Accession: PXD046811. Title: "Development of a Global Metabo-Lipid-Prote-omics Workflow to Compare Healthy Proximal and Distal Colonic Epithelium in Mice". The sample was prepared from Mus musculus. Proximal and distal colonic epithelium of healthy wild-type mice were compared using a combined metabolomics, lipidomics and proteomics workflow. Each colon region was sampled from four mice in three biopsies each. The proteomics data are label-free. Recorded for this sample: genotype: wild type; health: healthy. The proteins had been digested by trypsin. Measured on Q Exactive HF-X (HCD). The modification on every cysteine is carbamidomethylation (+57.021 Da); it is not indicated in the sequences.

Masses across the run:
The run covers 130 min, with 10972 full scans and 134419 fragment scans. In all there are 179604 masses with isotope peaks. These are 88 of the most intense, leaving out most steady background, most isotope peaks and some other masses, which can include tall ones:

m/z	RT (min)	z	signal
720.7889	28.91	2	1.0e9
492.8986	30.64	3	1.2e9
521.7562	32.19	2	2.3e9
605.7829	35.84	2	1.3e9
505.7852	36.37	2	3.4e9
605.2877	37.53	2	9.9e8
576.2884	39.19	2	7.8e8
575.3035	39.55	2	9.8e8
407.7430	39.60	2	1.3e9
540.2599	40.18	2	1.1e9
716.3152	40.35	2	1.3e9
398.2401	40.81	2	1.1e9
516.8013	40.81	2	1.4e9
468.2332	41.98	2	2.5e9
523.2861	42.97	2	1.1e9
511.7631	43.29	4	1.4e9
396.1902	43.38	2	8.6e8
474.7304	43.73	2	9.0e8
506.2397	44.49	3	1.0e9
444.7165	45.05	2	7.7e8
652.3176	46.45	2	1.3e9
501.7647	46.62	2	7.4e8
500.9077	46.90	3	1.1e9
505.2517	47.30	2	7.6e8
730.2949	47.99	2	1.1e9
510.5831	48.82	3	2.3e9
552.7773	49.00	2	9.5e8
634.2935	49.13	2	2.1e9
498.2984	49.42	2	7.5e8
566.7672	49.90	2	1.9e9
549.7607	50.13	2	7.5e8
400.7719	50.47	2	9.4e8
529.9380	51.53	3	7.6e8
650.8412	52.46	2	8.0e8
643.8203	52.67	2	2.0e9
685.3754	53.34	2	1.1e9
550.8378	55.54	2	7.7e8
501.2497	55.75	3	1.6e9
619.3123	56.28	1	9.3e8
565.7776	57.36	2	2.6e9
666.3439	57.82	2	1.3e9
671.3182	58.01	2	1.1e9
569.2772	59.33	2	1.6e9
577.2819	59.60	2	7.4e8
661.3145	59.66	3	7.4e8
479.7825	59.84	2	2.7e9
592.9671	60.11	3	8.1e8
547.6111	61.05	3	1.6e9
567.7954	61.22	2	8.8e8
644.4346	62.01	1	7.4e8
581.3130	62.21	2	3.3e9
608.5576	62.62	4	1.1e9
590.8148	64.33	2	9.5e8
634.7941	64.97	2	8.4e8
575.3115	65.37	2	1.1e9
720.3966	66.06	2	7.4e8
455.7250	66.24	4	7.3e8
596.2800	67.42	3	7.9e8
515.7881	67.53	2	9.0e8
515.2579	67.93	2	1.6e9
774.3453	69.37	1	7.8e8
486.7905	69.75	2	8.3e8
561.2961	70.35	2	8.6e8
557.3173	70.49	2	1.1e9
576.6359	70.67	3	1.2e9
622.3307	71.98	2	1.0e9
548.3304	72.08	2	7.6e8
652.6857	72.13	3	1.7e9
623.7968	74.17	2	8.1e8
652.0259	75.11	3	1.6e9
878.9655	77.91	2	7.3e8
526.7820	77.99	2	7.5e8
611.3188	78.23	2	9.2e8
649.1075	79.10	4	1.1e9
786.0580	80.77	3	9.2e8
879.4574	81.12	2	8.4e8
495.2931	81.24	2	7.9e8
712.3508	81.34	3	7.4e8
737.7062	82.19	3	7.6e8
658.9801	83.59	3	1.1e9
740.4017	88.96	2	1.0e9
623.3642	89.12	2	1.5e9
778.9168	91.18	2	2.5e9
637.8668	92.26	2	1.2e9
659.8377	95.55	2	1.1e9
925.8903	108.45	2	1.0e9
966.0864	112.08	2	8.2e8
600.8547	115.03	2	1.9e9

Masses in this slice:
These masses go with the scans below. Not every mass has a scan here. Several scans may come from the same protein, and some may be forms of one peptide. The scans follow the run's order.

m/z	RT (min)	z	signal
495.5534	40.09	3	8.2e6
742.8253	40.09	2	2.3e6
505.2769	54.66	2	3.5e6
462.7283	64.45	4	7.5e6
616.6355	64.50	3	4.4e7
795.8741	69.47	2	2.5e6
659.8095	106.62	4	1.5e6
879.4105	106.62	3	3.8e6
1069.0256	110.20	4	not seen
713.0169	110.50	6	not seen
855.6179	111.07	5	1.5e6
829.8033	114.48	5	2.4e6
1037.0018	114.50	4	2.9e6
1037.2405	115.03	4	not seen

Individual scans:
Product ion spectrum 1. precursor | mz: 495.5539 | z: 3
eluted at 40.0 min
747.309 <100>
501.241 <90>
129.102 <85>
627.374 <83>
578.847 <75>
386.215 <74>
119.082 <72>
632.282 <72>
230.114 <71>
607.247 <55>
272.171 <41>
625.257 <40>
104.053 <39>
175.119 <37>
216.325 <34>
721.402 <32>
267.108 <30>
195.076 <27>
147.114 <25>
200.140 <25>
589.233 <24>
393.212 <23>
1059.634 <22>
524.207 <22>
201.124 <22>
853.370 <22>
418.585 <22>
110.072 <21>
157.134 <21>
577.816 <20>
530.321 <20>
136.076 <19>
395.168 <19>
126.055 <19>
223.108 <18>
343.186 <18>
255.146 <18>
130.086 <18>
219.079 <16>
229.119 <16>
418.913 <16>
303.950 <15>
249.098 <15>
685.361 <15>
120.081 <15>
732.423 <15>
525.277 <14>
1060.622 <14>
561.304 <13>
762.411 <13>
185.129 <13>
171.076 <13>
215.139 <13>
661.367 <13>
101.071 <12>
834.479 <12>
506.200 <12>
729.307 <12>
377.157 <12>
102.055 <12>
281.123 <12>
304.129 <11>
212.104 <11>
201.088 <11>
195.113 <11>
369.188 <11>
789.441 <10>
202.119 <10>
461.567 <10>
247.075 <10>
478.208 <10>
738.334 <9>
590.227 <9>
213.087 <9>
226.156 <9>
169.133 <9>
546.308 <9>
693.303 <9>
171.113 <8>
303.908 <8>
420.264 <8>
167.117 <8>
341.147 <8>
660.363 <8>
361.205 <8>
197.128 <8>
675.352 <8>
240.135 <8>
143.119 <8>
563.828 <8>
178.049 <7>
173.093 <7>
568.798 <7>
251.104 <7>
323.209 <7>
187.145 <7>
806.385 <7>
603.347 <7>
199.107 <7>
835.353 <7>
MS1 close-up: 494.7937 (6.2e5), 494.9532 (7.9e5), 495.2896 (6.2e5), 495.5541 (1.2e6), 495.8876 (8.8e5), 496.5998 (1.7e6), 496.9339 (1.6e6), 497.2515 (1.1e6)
Interpreted peaks: 175.119 y1 | 272.171 y2 | 386.215 y3 | 501.241 y4 | 632.282 y5 | 747.309 y6 | 267.108 b2 | 395.168 b3 | 524.207 b4 | 625.257 b5 | 738.334 b6 | 853.370 b7 | 607.247 b10^2 | 255.146 y2-NH3 | 369.188 y3-NH3 | 729.307 y6-H2O | 249.098 b2-H2O | 377.157 b3-H2O | 506.200 b4-H2O | 304.129 b5-H2O^2 | 835.353 b7-H2O | 102.055 a1 | 101.071 Q immonium | 104.053 M immonium | 110.072 H immonium
Top candidate: EHQETLDMDNPR [confident, 99%]
From: Cytochrome P450 2C55 (Cyp2c55, Q9D816)
Probable co-eluting peptide: TQPPPKLPVGPSHK (3+, m/z 494.95): 147.114 y1 | 230.114 b2 | 525.277 y5 | 721.402 y7 | 834.479 y8 | 1059.634 y10

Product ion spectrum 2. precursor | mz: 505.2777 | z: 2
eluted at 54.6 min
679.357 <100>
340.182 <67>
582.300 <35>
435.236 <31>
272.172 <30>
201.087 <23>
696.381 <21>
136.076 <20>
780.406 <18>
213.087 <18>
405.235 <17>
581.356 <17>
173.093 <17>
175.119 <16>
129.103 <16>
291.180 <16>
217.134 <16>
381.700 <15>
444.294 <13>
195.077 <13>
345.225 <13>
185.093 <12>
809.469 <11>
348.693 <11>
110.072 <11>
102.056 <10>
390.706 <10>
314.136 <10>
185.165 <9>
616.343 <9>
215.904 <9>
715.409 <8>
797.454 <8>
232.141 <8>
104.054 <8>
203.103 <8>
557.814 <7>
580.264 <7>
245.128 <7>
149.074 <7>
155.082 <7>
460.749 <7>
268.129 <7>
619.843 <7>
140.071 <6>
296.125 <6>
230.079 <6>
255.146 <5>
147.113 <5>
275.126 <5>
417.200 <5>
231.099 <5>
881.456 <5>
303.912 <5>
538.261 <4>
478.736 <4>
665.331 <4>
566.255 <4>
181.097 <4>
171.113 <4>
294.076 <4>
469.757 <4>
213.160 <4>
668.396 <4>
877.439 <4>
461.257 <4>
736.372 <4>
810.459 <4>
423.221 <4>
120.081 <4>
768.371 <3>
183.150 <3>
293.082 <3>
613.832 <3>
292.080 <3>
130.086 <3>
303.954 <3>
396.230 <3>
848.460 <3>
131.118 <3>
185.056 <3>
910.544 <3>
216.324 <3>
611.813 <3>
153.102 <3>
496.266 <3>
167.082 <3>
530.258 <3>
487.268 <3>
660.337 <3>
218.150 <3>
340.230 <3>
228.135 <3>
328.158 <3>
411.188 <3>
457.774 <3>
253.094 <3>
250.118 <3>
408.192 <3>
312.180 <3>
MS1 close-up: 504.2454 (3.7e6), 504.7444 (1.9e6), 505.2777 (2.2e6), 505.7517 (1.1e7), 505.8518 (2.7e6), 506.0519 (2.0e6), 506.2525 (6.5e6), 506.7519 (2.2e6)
Interpreted peaks: 175.119 y1 | 232.141 y2 | 345.225 y3 | 444.294 y4 | 581.356 y5 | 291.180 y5^2 | 696.381 y6 | 348.693 y6^2 | 809.469 y7 | 405.235 y7^2 | 469.757 y8^2 | 201.087 b2 | 566.255 b5 | 665.331 b6 | 679.357 y6-NH3 | 340.182 y6-NH3^2 | 396.230 y7-H2O^2 | 460.749 y8-H2O^2 | 411.188 b4-H2O | 173.093 a2 | 538.261 a5 | 496.266 precursor-H2O^2 | 171.113 internal-IG | 185.165 internal-VI-CO | 213.160 internal-VI | 253.094 internal-DH | 102.056 E immonium | 110.072 H immonium
Top candidate: AEIDHVIGR [confident, 99%]
From: Cytochrome P450 2C55 (Cyp2c55, Q9D816)

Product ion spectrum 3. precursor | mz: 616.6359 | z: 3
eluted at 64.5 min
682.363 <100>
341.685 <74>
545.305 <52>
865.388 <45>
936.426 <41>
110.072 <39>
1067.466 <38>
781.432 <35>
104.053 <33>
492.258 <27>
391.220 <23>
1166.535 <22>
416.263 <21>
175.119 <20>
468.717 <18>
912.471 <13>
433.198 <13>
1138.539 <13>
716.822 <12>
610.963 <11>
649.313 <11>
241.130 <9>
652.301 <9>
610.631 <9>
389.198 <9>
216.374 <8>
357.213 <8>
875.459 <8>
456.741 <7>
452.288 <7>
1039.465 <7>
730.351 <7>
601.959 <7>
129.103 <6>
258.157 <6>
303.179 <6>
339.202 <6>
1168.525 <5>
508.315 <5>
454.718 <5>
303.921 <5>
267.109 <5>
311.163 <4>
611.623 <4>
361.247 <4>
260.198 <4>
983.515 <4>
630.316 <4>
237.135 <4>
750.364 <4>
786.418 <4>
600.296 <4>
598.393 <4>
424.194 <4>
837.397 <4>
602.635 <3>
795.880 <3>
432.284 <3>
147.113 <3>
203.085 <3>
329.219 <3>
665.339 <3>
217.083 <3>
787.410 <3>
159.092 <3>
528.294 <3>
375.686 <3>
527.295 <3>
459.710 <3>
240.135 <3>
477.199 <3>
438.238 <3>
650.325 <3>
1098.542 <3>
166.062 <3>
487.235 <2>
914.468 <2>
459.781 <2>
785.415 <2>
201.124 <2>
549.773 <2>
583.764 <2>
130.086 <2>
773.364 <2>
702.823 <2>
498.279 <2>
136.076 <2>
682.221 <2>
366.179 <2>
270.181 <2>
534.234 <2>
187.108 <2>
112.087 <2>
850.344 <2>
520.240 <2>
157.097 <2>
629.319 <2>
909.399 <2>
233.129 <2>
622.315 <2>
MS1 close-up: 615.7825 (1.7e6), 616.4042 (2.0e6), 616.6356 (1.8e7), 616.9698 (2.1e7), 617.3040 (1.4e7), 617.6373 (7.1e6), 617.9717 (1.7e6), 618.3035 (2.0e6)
Interpreted peaks: 175.119 y1 | 303.179 y2 | 416.263 y3 | 545.305 y4 | 682.363 y5 | 341.685 y5^2 | 781.432 y6 | 391.220 y6^2 | 912.471 y7 | 456.741 y7^2 | 983.515 y8 | 492.258 y8^2 | 1098.542 y9 | 549.773 y9^2 | 600.296 y10^2 | 730.351 y12^2 | 795.880 y13^2 | 258.157 b2 | 389.198 b3 | 649.313 b5 | 750.364 b6 | 375.686 b6^2 | 865.388 b7 | 433.198 b7^2 | 936.426 b8 | 468.717 b8^2 | 1067.466 b9 | 534.234 b9^2 | 1166.535 b10 | 652.301 b11^2 | 716.822 b12^2 | 773.364 b13^2 | 837.397 b14^2 | 527.295 y4-H2O | 665.339 y5-NH3 | 241.130 b2-NH3 | 424.194 b7-H2O^2 | 459.710 b8-H2O^2 | 1039.465 a9 | 1138.539 a10 | 610.631 precursor-H2O^3 | 610.963 precursor-NH3^3 | 203.085 internal-AM | 217.083 internal-TD | 237.135 internal-VH | 267.109 internal-HE | 366.179 internal-VHE | 477.199 internal-PYTD | 104.053 M immonium | 110.072 H immonium | 112.087 R-NH3 immonium | 136.076 Y immonium
Top candidate: TRMPYTDAMVHEIQR [confident, 99%]
From: Cytochrome P450 2C55 (Cyp2c55, Q9D816)

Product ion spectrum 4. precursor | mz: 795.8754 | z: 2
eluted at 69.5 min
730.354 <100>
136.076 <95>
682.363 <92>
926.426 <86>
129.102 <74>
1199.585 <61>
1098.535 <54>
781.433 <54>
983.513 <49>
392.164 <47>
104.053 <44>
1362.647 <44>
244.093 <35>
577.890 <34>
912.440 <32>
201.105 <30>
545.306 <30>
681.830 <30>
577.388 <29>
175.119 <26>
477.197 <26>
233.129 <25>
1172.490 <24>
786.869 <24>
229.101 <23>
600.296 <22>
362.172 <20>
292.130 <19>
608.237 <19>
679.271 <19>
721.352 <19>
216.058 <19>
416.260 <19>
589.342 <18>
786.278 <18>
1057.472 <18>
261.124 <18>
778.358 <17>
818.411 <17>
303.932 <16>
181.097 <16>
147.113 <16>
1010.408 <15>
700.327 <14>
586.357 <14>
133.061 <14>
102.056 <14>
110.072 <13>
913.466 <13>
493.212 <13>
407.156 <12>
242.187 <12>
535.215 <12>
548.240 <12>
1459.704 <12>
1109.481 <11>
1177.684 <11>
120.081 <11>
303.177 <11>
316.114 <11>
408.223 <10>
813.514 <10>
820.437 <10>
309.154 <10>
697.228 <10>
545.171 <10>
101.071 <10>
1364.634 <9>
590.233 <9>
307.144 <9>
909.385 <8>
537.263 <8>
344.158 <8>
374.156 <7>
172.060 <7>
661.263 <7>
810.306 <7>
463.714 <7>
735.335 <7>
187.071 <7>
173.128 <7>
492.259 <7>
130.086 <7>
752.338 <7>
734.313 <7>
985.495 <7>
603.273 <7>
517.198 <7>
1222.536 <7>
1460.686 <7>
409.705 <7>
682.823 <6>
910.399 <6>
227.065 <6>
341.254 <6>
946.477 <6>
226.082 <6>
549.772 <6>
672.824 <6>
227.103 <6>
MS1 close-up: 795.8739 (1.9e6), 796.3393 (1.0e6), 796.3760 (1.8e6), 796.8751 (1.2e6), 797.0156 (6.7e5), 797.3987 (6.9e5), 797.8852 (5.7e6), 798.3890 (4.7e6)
Relative to scan 3, the neutral mass is about 257.15 Da lighter. Recurring here: that scan's y5, y6, y8, y8^2, y9, y9^2, y10^2 and y12^2. Shifted by that mass: scan 3's b5 to 392.164 (b3 here), b6 to 493.212 (b4 here), b7 to 608.237 (b5 here), b8 to 679.271 (b6 here), b10 to 909.385 (b8 here).
Interpreted peaks: 175.119 y1 | 303.177 y2 | 416.260 y3 | 545.306 y4 | 682.363 y5 | 781.433 y6 | 983.513 y8 | 492.259 y8^2 | 1098.535 y9 | 549.772 y9^2 | 1199.585 y10 | 600.296 y10^2 | 1362.647 y11 | 681.830 y11^2 | 1459.704 y12 | 730.354 y12^2 | 229.101 b2 | 392.164 b3 | 493.212 b4 | 608.237 b5 | 679.271 b6 | 909.385 b8 | 672.824 y11-H2O^2 | 721.352 y12-H2O^2 | 374.156 b3-H2O | 590.233 b5-H2O | 661.263 b6-H2O | 201.105 a2 | 786.869 precursor-H2O^2 | 187.071 internal-DA | 233.129 internal-PY-CO | 261.124 internal-PY | 344.158 internal-PYT-H2O | 362.172 internal-PYT | 477.197 internal-PYTD | 548.240 internal-PYTDA | 101.071 Q immonium | 102.056 E immonium | 104.053 M immonium | 110.072 H immonium | 136.076 Y immonium
Top candidate: MPYTDAMVHEIQR [confident, 99%]
From: Cytochrome P450 2C55 (Cyp2c55, Q9D816)

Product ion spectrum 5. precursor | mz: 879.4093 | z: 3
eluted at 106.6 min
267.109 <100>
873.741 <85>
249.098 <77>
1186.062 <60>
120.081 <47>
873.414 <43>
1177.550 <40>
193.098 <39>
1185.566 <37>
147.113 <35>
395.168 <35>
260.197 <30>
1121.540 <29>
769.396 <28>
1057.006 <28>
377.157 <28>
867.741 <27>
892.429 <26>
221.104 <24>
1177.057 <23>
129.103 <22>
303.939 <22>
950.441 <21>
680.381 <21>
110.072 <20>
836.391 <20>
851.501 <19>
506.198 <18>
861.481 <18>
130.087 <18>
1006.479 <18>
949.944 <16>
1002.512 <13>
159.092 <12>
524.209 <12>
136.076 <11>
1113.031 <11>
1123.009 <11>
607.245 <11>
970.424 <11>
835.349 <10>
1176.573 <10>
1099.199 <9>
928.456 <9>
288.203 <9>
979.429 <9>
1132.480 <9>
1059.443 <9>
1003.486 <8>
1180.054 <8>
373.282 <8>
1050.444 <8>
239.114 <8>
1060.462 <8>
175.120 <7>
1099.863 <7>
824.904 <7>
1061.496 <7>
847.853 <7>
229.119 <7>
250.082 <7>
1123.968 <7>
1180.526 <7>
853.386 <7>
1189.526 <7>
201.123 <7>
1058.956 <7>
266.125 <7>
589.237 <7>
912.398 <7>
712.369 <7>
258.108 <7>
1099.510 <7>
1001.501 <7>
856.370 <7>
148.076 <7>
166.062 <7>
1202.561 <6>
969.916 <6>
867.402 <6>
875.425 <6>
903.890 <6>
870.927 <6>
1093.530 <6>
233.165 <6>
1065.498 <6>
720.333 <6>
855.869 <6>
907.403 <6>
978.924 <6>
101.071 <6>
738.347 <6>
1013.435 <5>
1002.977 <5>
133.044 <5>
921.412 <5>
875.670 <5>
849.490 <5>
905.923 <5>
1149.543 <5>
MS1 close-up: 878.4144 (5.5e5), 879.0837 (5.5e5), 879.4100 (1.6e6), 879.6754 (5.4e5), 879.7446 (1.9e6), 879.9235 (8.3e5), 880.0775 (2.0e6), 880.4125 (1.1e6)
Relative to scan 1, the neutral mass is about 1151.57 Da heavier. The peaks in common include scan 1's b2, b3, b4, b6 and b10^2.
Interpreted peaks: 147.113 y1 | 260.197 y2 | 373.282 y3 | 680.381 y5 | 712.369 y11^2 | 769.396 y12^2 | 892.429 y14^2 | 949.944 y15^2 | 1006.479 y16^2 | 1057.006 y17^2 | 1121.540 y18^2 | 1185.566 y19^2 | 836.391 y20^3 | 267.109 b2 | 395.168 b3 | 524.209 b4 | 738.347 b6 | 607.245 b10^2 | 921.412 b15^2 | 978.924 b16^2 | 1132.480 b18^2 | 129.103 y1-H2O | 130.087 y1-NH3 | 1113.031 y18-NH3^2 | 1177.057 y19-NH3^2 | 249.098 b2-H2O | 377.157 b3-H2O | 506.198 b4-H2O | 720.333 b6-H2O | 835.349 b7-H2O | 855.869 b14-H2O^2 | 912.398 b15-H2O^2 | 969.916 b16-H2O^2 | 1123.968 b18-NH3^2 | 239.114 a2 | 873.414 precursor-H2O^3 | 873.741 precursor-NH3^3 | 201.123 internal-LD-CO | 229.119 internal-LD | 258.108 internal-QE | 266.125 internal-HQ | 101.071 Q immonium | 110.072 H immonium | 120.081 F immonium | 133.044 C(cam) immonium | 856.370 b14-H2O^2 iso1 | 950.441 y15^2 iso1 | 970.424 b16-H2O^2 iso1 | 979.429 b16^2 iso1 | 1177.550 y19-NH3^2 iso1 | 1186.062 y19^2 iso1
Top candidate: EHQETLDMDNPRDFIDCFLIK [confident, 99%]
From: Cytochrome P450 2C55 (Cyp2c55, Q9D816)

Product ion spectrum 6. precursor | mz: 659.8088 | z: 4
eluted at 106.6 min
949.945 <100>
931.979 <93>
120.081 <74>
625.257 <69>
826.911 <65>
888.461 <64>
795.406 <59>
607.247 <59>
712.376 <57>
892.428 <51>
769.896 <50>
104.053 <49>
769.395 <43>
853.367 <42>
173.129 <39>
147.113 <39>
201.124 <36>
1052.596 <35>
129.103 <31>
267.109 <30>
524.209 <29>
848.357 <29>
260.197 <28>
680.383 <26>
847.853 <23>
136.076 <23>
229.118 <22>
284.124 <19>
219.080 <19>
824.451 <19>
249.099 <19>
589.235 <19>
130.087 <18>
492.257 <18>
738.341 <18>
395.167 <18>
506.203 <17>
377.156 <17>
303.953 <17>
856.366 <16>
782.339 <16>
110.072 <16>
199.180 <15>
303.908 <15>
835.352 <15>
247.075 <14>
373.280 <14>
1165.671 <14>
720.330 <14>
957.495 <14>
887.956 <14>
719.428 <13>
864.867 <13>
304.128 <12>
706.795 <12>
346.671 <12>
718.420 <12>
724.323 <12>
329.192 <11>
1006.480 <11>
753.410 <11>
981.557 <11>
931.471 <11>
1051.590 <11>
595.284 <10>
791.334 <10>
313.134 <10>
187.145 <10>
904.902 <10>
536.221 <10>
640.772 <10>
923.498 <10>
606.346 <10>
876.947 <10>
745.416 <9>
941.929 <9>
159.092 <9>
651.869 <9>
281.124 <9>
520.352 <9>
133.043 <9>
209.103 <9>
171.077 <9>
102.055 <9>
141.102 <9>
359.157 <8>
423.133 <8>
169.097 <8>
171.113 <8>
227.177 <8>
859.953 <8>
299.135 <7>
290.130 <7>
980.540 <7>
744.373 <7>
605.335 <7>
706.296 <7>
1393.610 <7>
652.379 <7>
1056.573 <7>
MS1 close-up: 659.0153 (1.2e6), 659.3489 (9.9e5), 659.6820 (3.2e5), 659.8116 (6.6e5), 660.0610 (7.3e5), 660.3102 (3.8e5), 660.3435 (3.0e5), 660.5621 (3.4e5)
Same neutral mass as scan 5, in a different charge state and at about the same time. Recurring here: scan 5's y2, y3, y5, y11^2, y12^2, y14^2, y15^2 and y16^2.
Interpreted peaks: 147.113 y1 | 260.197 y2 | 373.280 y3 | 187.145 y3^2 | 520.352 y4 | 680.383 y5 | 795.406 y6 | 712.376 y11^2 | 769.395 y12^2 | 826.911 y13^2 | 892.428 y14^2 | 595.284 y14^3 | 949.945 y15^2 | 1006.480 y16^2 | 267.109 b2 | 395.167 b3 | 524.209 b4 | 625.257 b5 | 313.134 b5^2 | 738.341 b6 | 853.367 b7 | 607.247 b10^2 | 791.334 b13^2 | 864.867 b14^2 | 706.296 b17^3 | 129.103 y1-H2O | 130.087 y1-NH3 | 249.099 b2-H2O | 377.156 b3-H2O | 506.203 b4-H2O | 304.128 b5-H2O^2 | 720.330 b6-H2O | 835.352 b7-H2O | 782.339 b13-H2O^2 | 856.366 b14-NH3^2 | 102.055 a1 | 199.180 internal-LI-CO | 219.080 internal-DM-CO | 227.177 internal-LI | 229.118 internal-LD | 247.075 internal-DM | 359.157 internal-QET | 423.133 internal-DCF | 536.221 internal-FIDC | 744.373 internal-PRDFID | 104.053 M immonium | 110.072 H immonium | 120.081 F immonium | 133.043 C(cam) immonium | 769.896 y12^2 iso1
Top candidate: EHQETLDMDNPRDFIDCFLIK [confident, 99%]
From: Cytochrome P450 2C55 (Cyp2c55, Q9D816)
Probable co-eluting peptide: LSGGGDWHIAYVLLYGPR (3+, m/z 658.68): 201.124 b2 | 329.192 y3 | 492.257 y4 | 718.420 y6 | 1051.590 y9

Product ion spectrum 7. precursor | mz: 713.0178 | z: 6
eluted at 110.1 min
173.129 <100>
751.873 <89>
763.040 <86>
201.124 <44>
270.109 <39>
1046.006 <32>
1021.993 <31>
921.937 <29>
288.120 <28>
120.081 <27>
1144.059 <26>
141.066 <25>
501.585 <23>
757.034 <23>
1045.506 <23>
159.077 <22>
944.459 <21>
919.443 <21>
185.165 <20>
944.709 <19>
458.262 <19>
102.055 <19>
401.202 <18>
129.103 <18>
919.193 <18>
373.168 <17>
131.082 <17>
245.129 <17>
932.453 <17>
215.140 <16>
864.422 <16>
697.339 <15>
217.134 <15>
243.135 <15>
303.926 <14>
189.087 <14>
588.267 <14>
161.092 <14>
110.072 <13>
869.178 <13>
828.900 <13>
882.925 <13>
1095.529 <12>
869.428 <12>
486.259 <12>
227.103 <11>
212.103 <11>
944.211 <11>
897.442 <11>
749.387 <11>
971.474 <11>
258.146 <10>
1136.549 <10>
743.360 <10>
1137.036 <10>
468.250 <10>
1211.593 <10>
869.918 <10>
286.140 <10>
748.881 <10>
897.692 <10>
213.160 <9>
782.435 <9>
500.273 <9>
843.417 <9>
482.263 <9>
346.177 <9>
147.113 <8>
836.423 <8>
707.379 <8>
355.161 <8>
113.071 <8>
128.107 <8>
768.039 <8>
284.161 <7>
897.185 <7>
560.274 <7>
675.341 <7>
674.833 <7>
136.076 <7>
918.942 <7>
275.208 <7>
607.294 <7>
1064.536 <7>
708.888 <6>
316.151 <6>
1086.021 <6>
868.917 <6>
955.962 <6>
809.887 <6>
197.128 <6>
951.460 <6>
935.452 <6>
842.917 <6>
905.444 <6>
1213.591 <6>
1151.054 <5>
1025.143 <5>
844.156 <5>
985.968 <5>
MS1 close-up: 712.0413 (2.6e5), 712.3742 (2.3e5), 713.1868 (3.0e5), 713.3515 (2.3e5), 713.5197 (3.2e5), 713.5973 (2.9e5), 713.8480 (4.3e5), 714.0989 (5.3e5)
Interpreted peaks: 147.113 y1 | 275.208 y2 | 707.379 y6 | 836.423 y7 | 951.460 y8 | 1064.536 y9 | 1211.593 y10 | 674.833 y11^2 | 751.873 y13^2 | 501.585 y13^3 | 882.925 y15^2 | 932.453 y16^2 | 1045.506 y18^2 | 697.339 y18^3 | 1151.054 y20^2 | 1095.529 y28^3 | 159.077 b2 | 288.120 b3 | 401.202 b4 | 500.273 b5 | 129.103 y1-H2O | 743.360 y13-NH3^2 | 141.066 b2-H2O | 270.109 b3-H2O | 482.263 b5-H2O | 131.082 a2 | 588.267 internal-PEVFD | 102.055 E immonium | 110.072 H immonium | 120.081 F immonium | 675.341 y11^2 iso1 | 1046.006 y18^2 iso1
Top candidate: GTELVTSLTSVLHDDKEFPNPEVFDPGHFLDENGNFKK [fairly confident, 90%]
From: Cytochrome P450 2C55 (Cyp2c55, Q9D816)

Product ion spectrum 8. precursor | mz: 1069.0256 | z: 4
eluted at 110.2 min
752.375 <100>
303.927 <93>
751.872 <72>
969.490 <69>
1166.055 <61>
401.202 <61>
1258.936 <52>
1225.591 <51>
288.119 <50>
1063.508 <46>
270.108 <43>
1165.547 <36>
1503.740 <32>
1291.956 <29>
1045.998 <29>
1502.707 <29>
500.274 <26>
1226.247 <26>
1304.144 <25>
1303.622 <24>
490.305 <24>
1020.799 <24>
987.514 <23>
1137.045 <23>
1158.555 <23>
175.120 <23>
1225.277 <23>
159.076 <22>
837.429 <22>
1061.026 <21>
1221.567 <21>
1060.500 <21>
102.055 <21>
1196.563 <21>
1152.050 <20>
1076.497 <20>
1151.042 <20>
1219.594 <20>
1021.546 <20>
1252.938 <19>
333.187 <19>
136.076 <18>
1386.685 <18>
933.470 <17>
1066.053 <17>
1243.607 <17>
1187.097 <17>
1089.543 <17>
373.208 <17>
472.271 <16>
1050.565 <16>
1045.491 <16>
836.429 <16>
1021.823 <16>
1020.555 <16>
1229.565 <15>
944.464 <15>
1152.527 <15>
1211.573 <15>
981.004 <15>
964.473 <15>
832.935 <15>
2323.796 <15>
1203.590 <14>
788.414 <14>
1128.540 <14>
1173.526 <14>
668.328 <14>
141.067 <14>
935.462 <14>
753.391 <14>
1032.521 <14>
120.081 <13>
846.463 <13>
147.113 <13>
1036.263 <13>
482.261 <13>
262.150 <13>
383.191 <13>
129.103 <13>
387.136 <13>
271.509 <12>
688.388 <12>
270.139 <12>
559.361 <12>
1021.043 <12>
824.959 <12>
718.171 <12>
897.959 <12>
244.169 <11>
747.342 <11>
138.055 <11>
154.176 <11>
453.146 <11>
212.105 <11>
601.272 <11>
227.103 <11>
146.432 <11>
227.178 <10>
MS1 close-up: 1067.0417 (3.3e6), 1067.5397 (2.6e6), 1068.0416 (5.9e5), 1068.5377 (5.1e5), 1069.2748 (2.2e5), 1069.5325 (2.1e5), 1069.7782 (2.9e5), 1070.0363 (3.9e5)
The same neutral mass as scan 7, in a different charge state and at about the same time. Recurring here: that scan's b3, b4, b5, y1, y7, y13^2, y18^2 and y20^2.
Interpreted peaks: 147.113 y1 | 836.429 y7 | 751.872 y13^2 | 1045.491 y18^2 | 1151.042 y20^2 | 159.076 b2 | 288.119 b3 | 401.202 b4 | 500.274 b5 | 129.103 y1-H2O | 141.067 b2-H2O | 270.108 b3-H2O | 383.191 b4-H2O | 482.261 b5-H2O | 373.208 a4 | 102.055 E immonium | 120.081 F immonium | 752.375 y13^2 iso1 | 1045.998 y18^2 iso1
Top candidate: GTELVTSLTSVLHDDKEFPNPEVFDPGHFLDENGNFKK [tentative, 60%]; else something else [tentative, 40%]
From: Cytochrome P450 2C55 (Cyp2c55, Q9D816), if the peptide is right

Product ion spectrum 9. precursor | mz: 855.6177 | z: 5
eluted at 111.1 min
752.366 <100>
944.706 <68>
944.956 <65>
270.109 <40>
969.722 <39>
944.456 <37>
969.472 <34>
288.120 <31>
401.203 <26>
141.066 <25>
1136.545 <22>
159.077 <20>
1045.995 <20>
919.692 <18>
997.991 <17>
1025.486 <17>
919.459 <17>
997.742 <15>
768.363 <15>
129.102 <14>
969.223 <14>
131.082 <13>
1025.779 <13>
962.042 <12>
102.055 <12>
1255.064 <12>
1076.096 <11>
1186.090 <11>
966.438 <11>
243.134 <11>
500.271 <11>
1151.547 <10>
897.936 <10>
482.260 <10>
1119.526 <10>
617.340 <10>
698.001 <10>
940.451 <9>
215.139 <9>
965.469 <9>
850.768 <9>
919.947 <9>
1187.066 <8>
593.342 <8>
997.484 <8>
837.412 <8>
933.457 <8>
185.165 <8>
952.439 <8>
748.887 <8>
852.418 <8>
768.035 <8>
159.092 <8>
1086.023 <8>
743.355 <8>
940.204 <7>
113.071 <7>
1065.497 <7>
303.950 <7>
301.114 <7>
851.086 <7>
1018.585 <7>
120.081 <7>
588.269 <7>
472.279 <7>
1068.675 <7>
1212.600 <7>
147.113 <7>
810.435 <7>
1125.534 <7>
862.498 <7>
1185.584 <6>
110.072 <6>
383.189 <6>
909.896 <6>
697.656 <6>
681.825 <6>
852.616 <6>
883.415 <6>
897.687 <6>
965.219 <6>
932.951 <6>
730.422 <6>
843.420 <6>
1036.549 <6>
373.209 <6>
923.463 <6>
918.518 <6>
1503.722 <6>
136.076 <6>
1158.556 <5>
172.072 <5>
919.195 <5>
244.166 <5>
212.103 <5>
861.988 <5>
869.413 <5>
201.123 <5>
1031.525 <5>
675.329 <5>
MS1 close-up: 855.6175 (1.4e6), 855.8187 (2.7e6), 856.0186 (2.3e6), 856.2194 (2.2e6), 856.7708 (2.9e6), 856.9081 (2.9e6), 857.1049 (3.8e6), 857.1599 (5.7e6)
Compared with scan 7, this peptide measures about 0.99 Da heavier. Recurring here: that scan's b2, b3, b4, b5 and y1. Shifted by that mass, divided by the ion's charge: that scan's y7 to 837.412, y8 to 952.439, y10 to 1212.600, y11^2 to 675.329, y13^2 to 752.366.
Interpreted peaks: 147.113 y1 | 593.342 y5 | 837.412 y7 | 952.439 y8 | 1212.600 y10 | 675.329 y11^2 | 1503.722 y13 | 752.366 y13^2 | 883.415 y15^2 | 932.951 y16^2 | 1045.995 y18^2 | 1151.547 y20^2 | 768.035 y20^3 | 1158.556 y30^3 | 159.077 b2 | 288.120 b3 | 401.203 b4 | 500.271 b5 | 129.102 y1-H2O | 743.355 y13-H2O^2 | 141.066 b2-H2O | 270.109 b3-H2O | 383.189 b4-H2O | 482.260 b5-H2O | 131.082 a2 | 373.209 a4 | 472.279 a5 | 588.269 internal-PEVFD | 102.055 E immonium | 110.072 H immonium | 120.081 F immonium | 768.363 y20^3 iso1 | 933.457 y16^2 iso1
Top candidate: GTELVTSLTSVLHDDKEFPNPEVFDPGHFLDEN(deam)GNFKK [fairly confident, 85%]; else something else [doubtful, 15%]
From: Cytochrome P450 2C55 (Cyp2c55, Q9D816)

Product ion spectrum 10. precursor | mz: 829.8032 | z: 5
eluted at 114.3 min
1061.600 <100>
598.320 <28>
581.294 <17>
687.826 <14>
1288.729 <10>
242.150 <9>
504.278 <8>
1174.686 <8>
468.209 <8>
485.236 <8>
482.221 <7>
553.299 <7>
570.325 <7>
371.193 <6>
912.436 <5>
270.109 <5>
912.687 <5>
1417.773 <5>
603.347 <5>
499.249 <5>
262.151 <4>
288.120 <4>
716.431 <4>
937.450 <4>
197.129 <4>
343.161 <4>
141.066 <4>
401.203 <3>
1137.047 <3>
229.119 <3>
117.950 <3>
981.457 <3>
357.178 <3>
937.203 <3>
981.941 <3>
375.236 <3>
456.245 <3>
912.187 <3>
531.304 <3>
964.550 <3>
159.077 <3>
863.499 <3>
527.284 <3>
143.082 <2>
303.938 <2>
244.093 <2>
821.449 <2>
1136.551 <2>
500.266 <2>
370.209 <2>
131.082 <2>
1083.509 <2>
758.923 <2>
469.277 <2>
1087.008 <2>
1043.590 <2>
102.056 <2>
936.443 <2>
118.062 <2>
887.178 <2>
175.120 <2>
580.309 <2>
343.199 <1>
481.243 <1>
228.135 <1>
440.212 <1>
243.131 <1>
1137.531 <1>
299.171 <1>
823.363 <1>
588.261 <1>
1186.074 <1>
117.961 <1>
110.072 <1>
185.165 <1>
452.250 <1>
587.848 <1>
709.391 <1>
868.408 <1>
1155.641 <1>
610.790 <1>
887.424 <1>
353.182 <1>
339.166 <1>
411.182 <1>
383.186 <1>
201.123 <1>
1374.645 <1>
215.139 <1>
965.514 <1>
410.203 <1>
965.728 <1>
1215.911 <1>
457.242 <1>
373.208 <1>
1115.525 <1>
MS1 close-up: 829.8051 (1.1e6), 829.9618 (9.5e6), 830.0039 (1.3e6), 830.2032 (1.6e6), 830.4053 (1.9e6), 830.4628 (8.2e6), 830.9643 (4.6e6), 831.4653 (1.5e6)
Relative to scan 7, this peptide measures about 128.08 Da lighter. Shared peaks include that scan's b2, b3 and b4. Moved by the same mass, divided by the ion's charge: scan 7's y8 to 823.363 (y7 here), y9 to 936.443 (y8 here), y10 to 1083.509 (y9 here), y11^2 to 610.790 (y10^2 here), y13^2 to 687.826 (y12^2 here).
Interpreted peaks: 823.363 y7 | 936.443 y8 | 1083.509 y9 | 610.790 y10^2 | 1374.645 y12 | 687.826 y12^2 | 868.408 y15^2 | 981.457 y17^2 | 1087.008 y19^2 | 1115.525 y29^3 | 1215.911 y32^3 | 159.077 b2 | 288.120 b3 | 401.203 b4 | 141.066 b2-H2O | 270.109 b3-H2O | 131.082 a2 | 373.208 a4 | 102.056 E immonium | 110.072 H immonium
Top candidate: GTELVTSLTSVLHDDKEFPNPEVFDPGHFLDENGNFK [fairly confident, 90%]
From: Cytochrome P450 2C55 (Cyp2c55, Q9D816)

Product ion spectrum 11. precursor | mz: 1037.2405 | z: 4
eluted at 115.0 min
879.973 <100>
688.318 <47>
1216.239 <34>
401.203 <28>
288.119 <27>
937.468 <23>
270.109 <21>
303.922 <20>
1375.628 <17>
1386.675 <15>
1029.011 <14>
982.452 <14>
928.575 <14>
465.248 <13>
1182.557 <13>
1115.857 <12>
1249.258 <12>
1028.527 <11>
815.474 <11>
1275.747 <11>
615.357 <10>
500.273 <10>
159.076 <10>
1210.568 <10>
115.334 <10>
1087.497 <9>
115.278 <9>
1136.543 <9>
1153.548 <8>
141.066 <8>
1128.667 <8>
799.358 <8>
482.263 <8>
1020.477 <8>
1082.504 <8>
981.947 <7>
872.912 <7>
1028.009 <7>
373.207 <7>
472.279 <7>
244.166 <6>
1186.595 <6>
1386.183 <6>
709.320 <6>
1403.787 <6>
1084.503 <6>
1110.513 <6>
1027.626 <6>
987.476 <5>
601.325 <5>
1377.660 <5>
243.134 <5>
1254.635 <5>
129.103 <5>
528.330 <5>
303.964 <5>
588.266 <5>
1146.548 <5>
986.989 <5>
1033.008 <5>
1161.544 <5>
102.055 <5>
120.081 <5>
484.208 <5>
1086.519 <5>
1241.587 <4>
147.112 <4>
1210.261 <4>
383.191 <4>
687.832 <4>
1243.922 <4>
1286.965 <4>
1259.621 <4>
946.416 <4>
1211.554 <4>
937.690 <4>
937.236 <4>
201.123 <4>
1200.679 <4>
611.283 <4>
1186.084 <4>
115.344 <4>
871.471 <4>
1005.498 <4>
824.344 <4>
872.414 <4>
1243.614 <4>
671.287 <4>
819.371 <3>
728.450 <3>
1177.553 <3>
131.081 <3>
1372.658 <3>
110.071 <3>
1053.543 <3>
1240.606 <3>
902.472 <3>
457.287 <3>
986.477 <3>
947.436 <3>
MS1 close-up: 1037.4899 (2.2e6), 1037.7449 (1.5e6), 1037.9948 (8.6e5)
Against scan 10, the neutral mass is about 0.95 Da heavier. Shared peaks include scan 10's b2, b3 and b4. Moved by the same mass, divided by the ion's charge: scan 10's y12 to 1375.628, y12^2 to 688.318, y17^2 to 981.947, y19^2 to 1087.497, y29^3 to 1115.857.
Interpreted peaks: 147.112 y1 | 465.248 y4 | 709.320 y6 | 824.344 y7 | 1084.503 y9 | 611.283 y10^2 | 1375.628 y12 | 688.318 y12^2 | 819.371 y14^2 | 981.947 y17^2 | 1087.497 y19^2 | 982.452 y25^3 | 1115.857 y29^3 | 1153.548 y30^3 | 1182.557 y31^3 | 1216.239 y32^3 | 1249.258 y33^3 | 1286.965 y34^3 | 159.076 b2 | 288.119 b3 | 401.203 b4 | 500.273 b5 | 601.325 b6 | 902.472 b9 | 986.989 b18^2 | 1386.183 b25^2 | 1146.548 b31^3 | 129.103 y1-H2O | 141.066 b2-H2O | 270.109 b3-H2O | 383.191 b4-H2O | 482.263 b5-H2O | 1377.660 b25-NH3^2 | 131.081 a2 | 373.207 a4 | 472.279 a5 | 1033.008 precursor-NH3^4 | 201.123 internal-VT | 243.134 internal-EL | 588.266 internal-PEVFD | 102.055 E immonium | 110.071 H immonium | 120.081 F immonium | 1386.675 b25^2 iso1
Top candidate: GTELVTSLTSVLHDDKEFPNPEVFDPGHFLDEN(deam)GNFK [confident, 98%]
From: Cytochrome P450 2C55 (Cyp2c55, Q9D816)

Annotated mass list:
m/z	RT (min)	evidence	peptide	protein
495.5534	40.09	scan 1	EHQETLDMDNPR	Cyp2c55
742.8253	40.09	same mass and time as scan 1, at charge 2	EHQETLDMDNPR	Cyp2c55
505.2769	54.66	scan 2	AEIDHVIGR	Cyp2c55
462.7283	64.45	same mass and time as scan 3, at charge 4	TRMPYTDAMVHEIQR	Cyp2c55
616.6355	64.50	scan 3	TRMPYTDAMVHEIQR	Cyp2c55
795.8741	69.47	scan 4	MPYTDAMVHEIQR	Cyp2c55
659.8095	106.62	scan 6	EHQETLDMDNPRDFIDCFLIK	Cyp2c55
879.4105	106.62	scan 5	EHQETLDMDNPRDFIDCFLIK	Cyp2c55
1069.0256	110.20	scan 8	GTELVTSLTSVLHDDKEFPNPEVFDPGHFLDENGNFKK (uncertain)	Cyp2c55, if the peptide is right
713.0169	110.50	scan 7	GTELVTSLTSVLHDDKEFPNPEVFDPGHFLDENGNFKK	Cyp2c55
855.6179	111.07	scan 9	GTELVTSLTSVLHDDKEFPNPEVFDPGHFLDEN(deam)GNFKK	Cyp2c55
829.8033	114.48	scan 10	GTELVTSLTSVLHDDKEFPNPEVFDPGHFLDENGNFK	Cyp2c55
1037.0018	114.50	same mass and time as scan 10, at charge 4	GTELVTSLTSVLHDDKEFPNPEVFDPGHFLDENGNFK	Cyp2c55
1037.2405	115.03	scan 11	GTELVTSLTSVLHDDKEFPNPEVFDPGHFLDEN(deam)GNFK	Cyp2c55

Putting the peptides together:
- Scans 1, 2, 3, 4, 5, 6, 7, 9, 10 and 11: 7 peptides of Cytochrome P450 2C55 (Cyp2c55, Q9D816). These scans cover residues 250-270, 325-333, 343-357 and 384-421 of its 490 residues. Scan 8 may belong here too.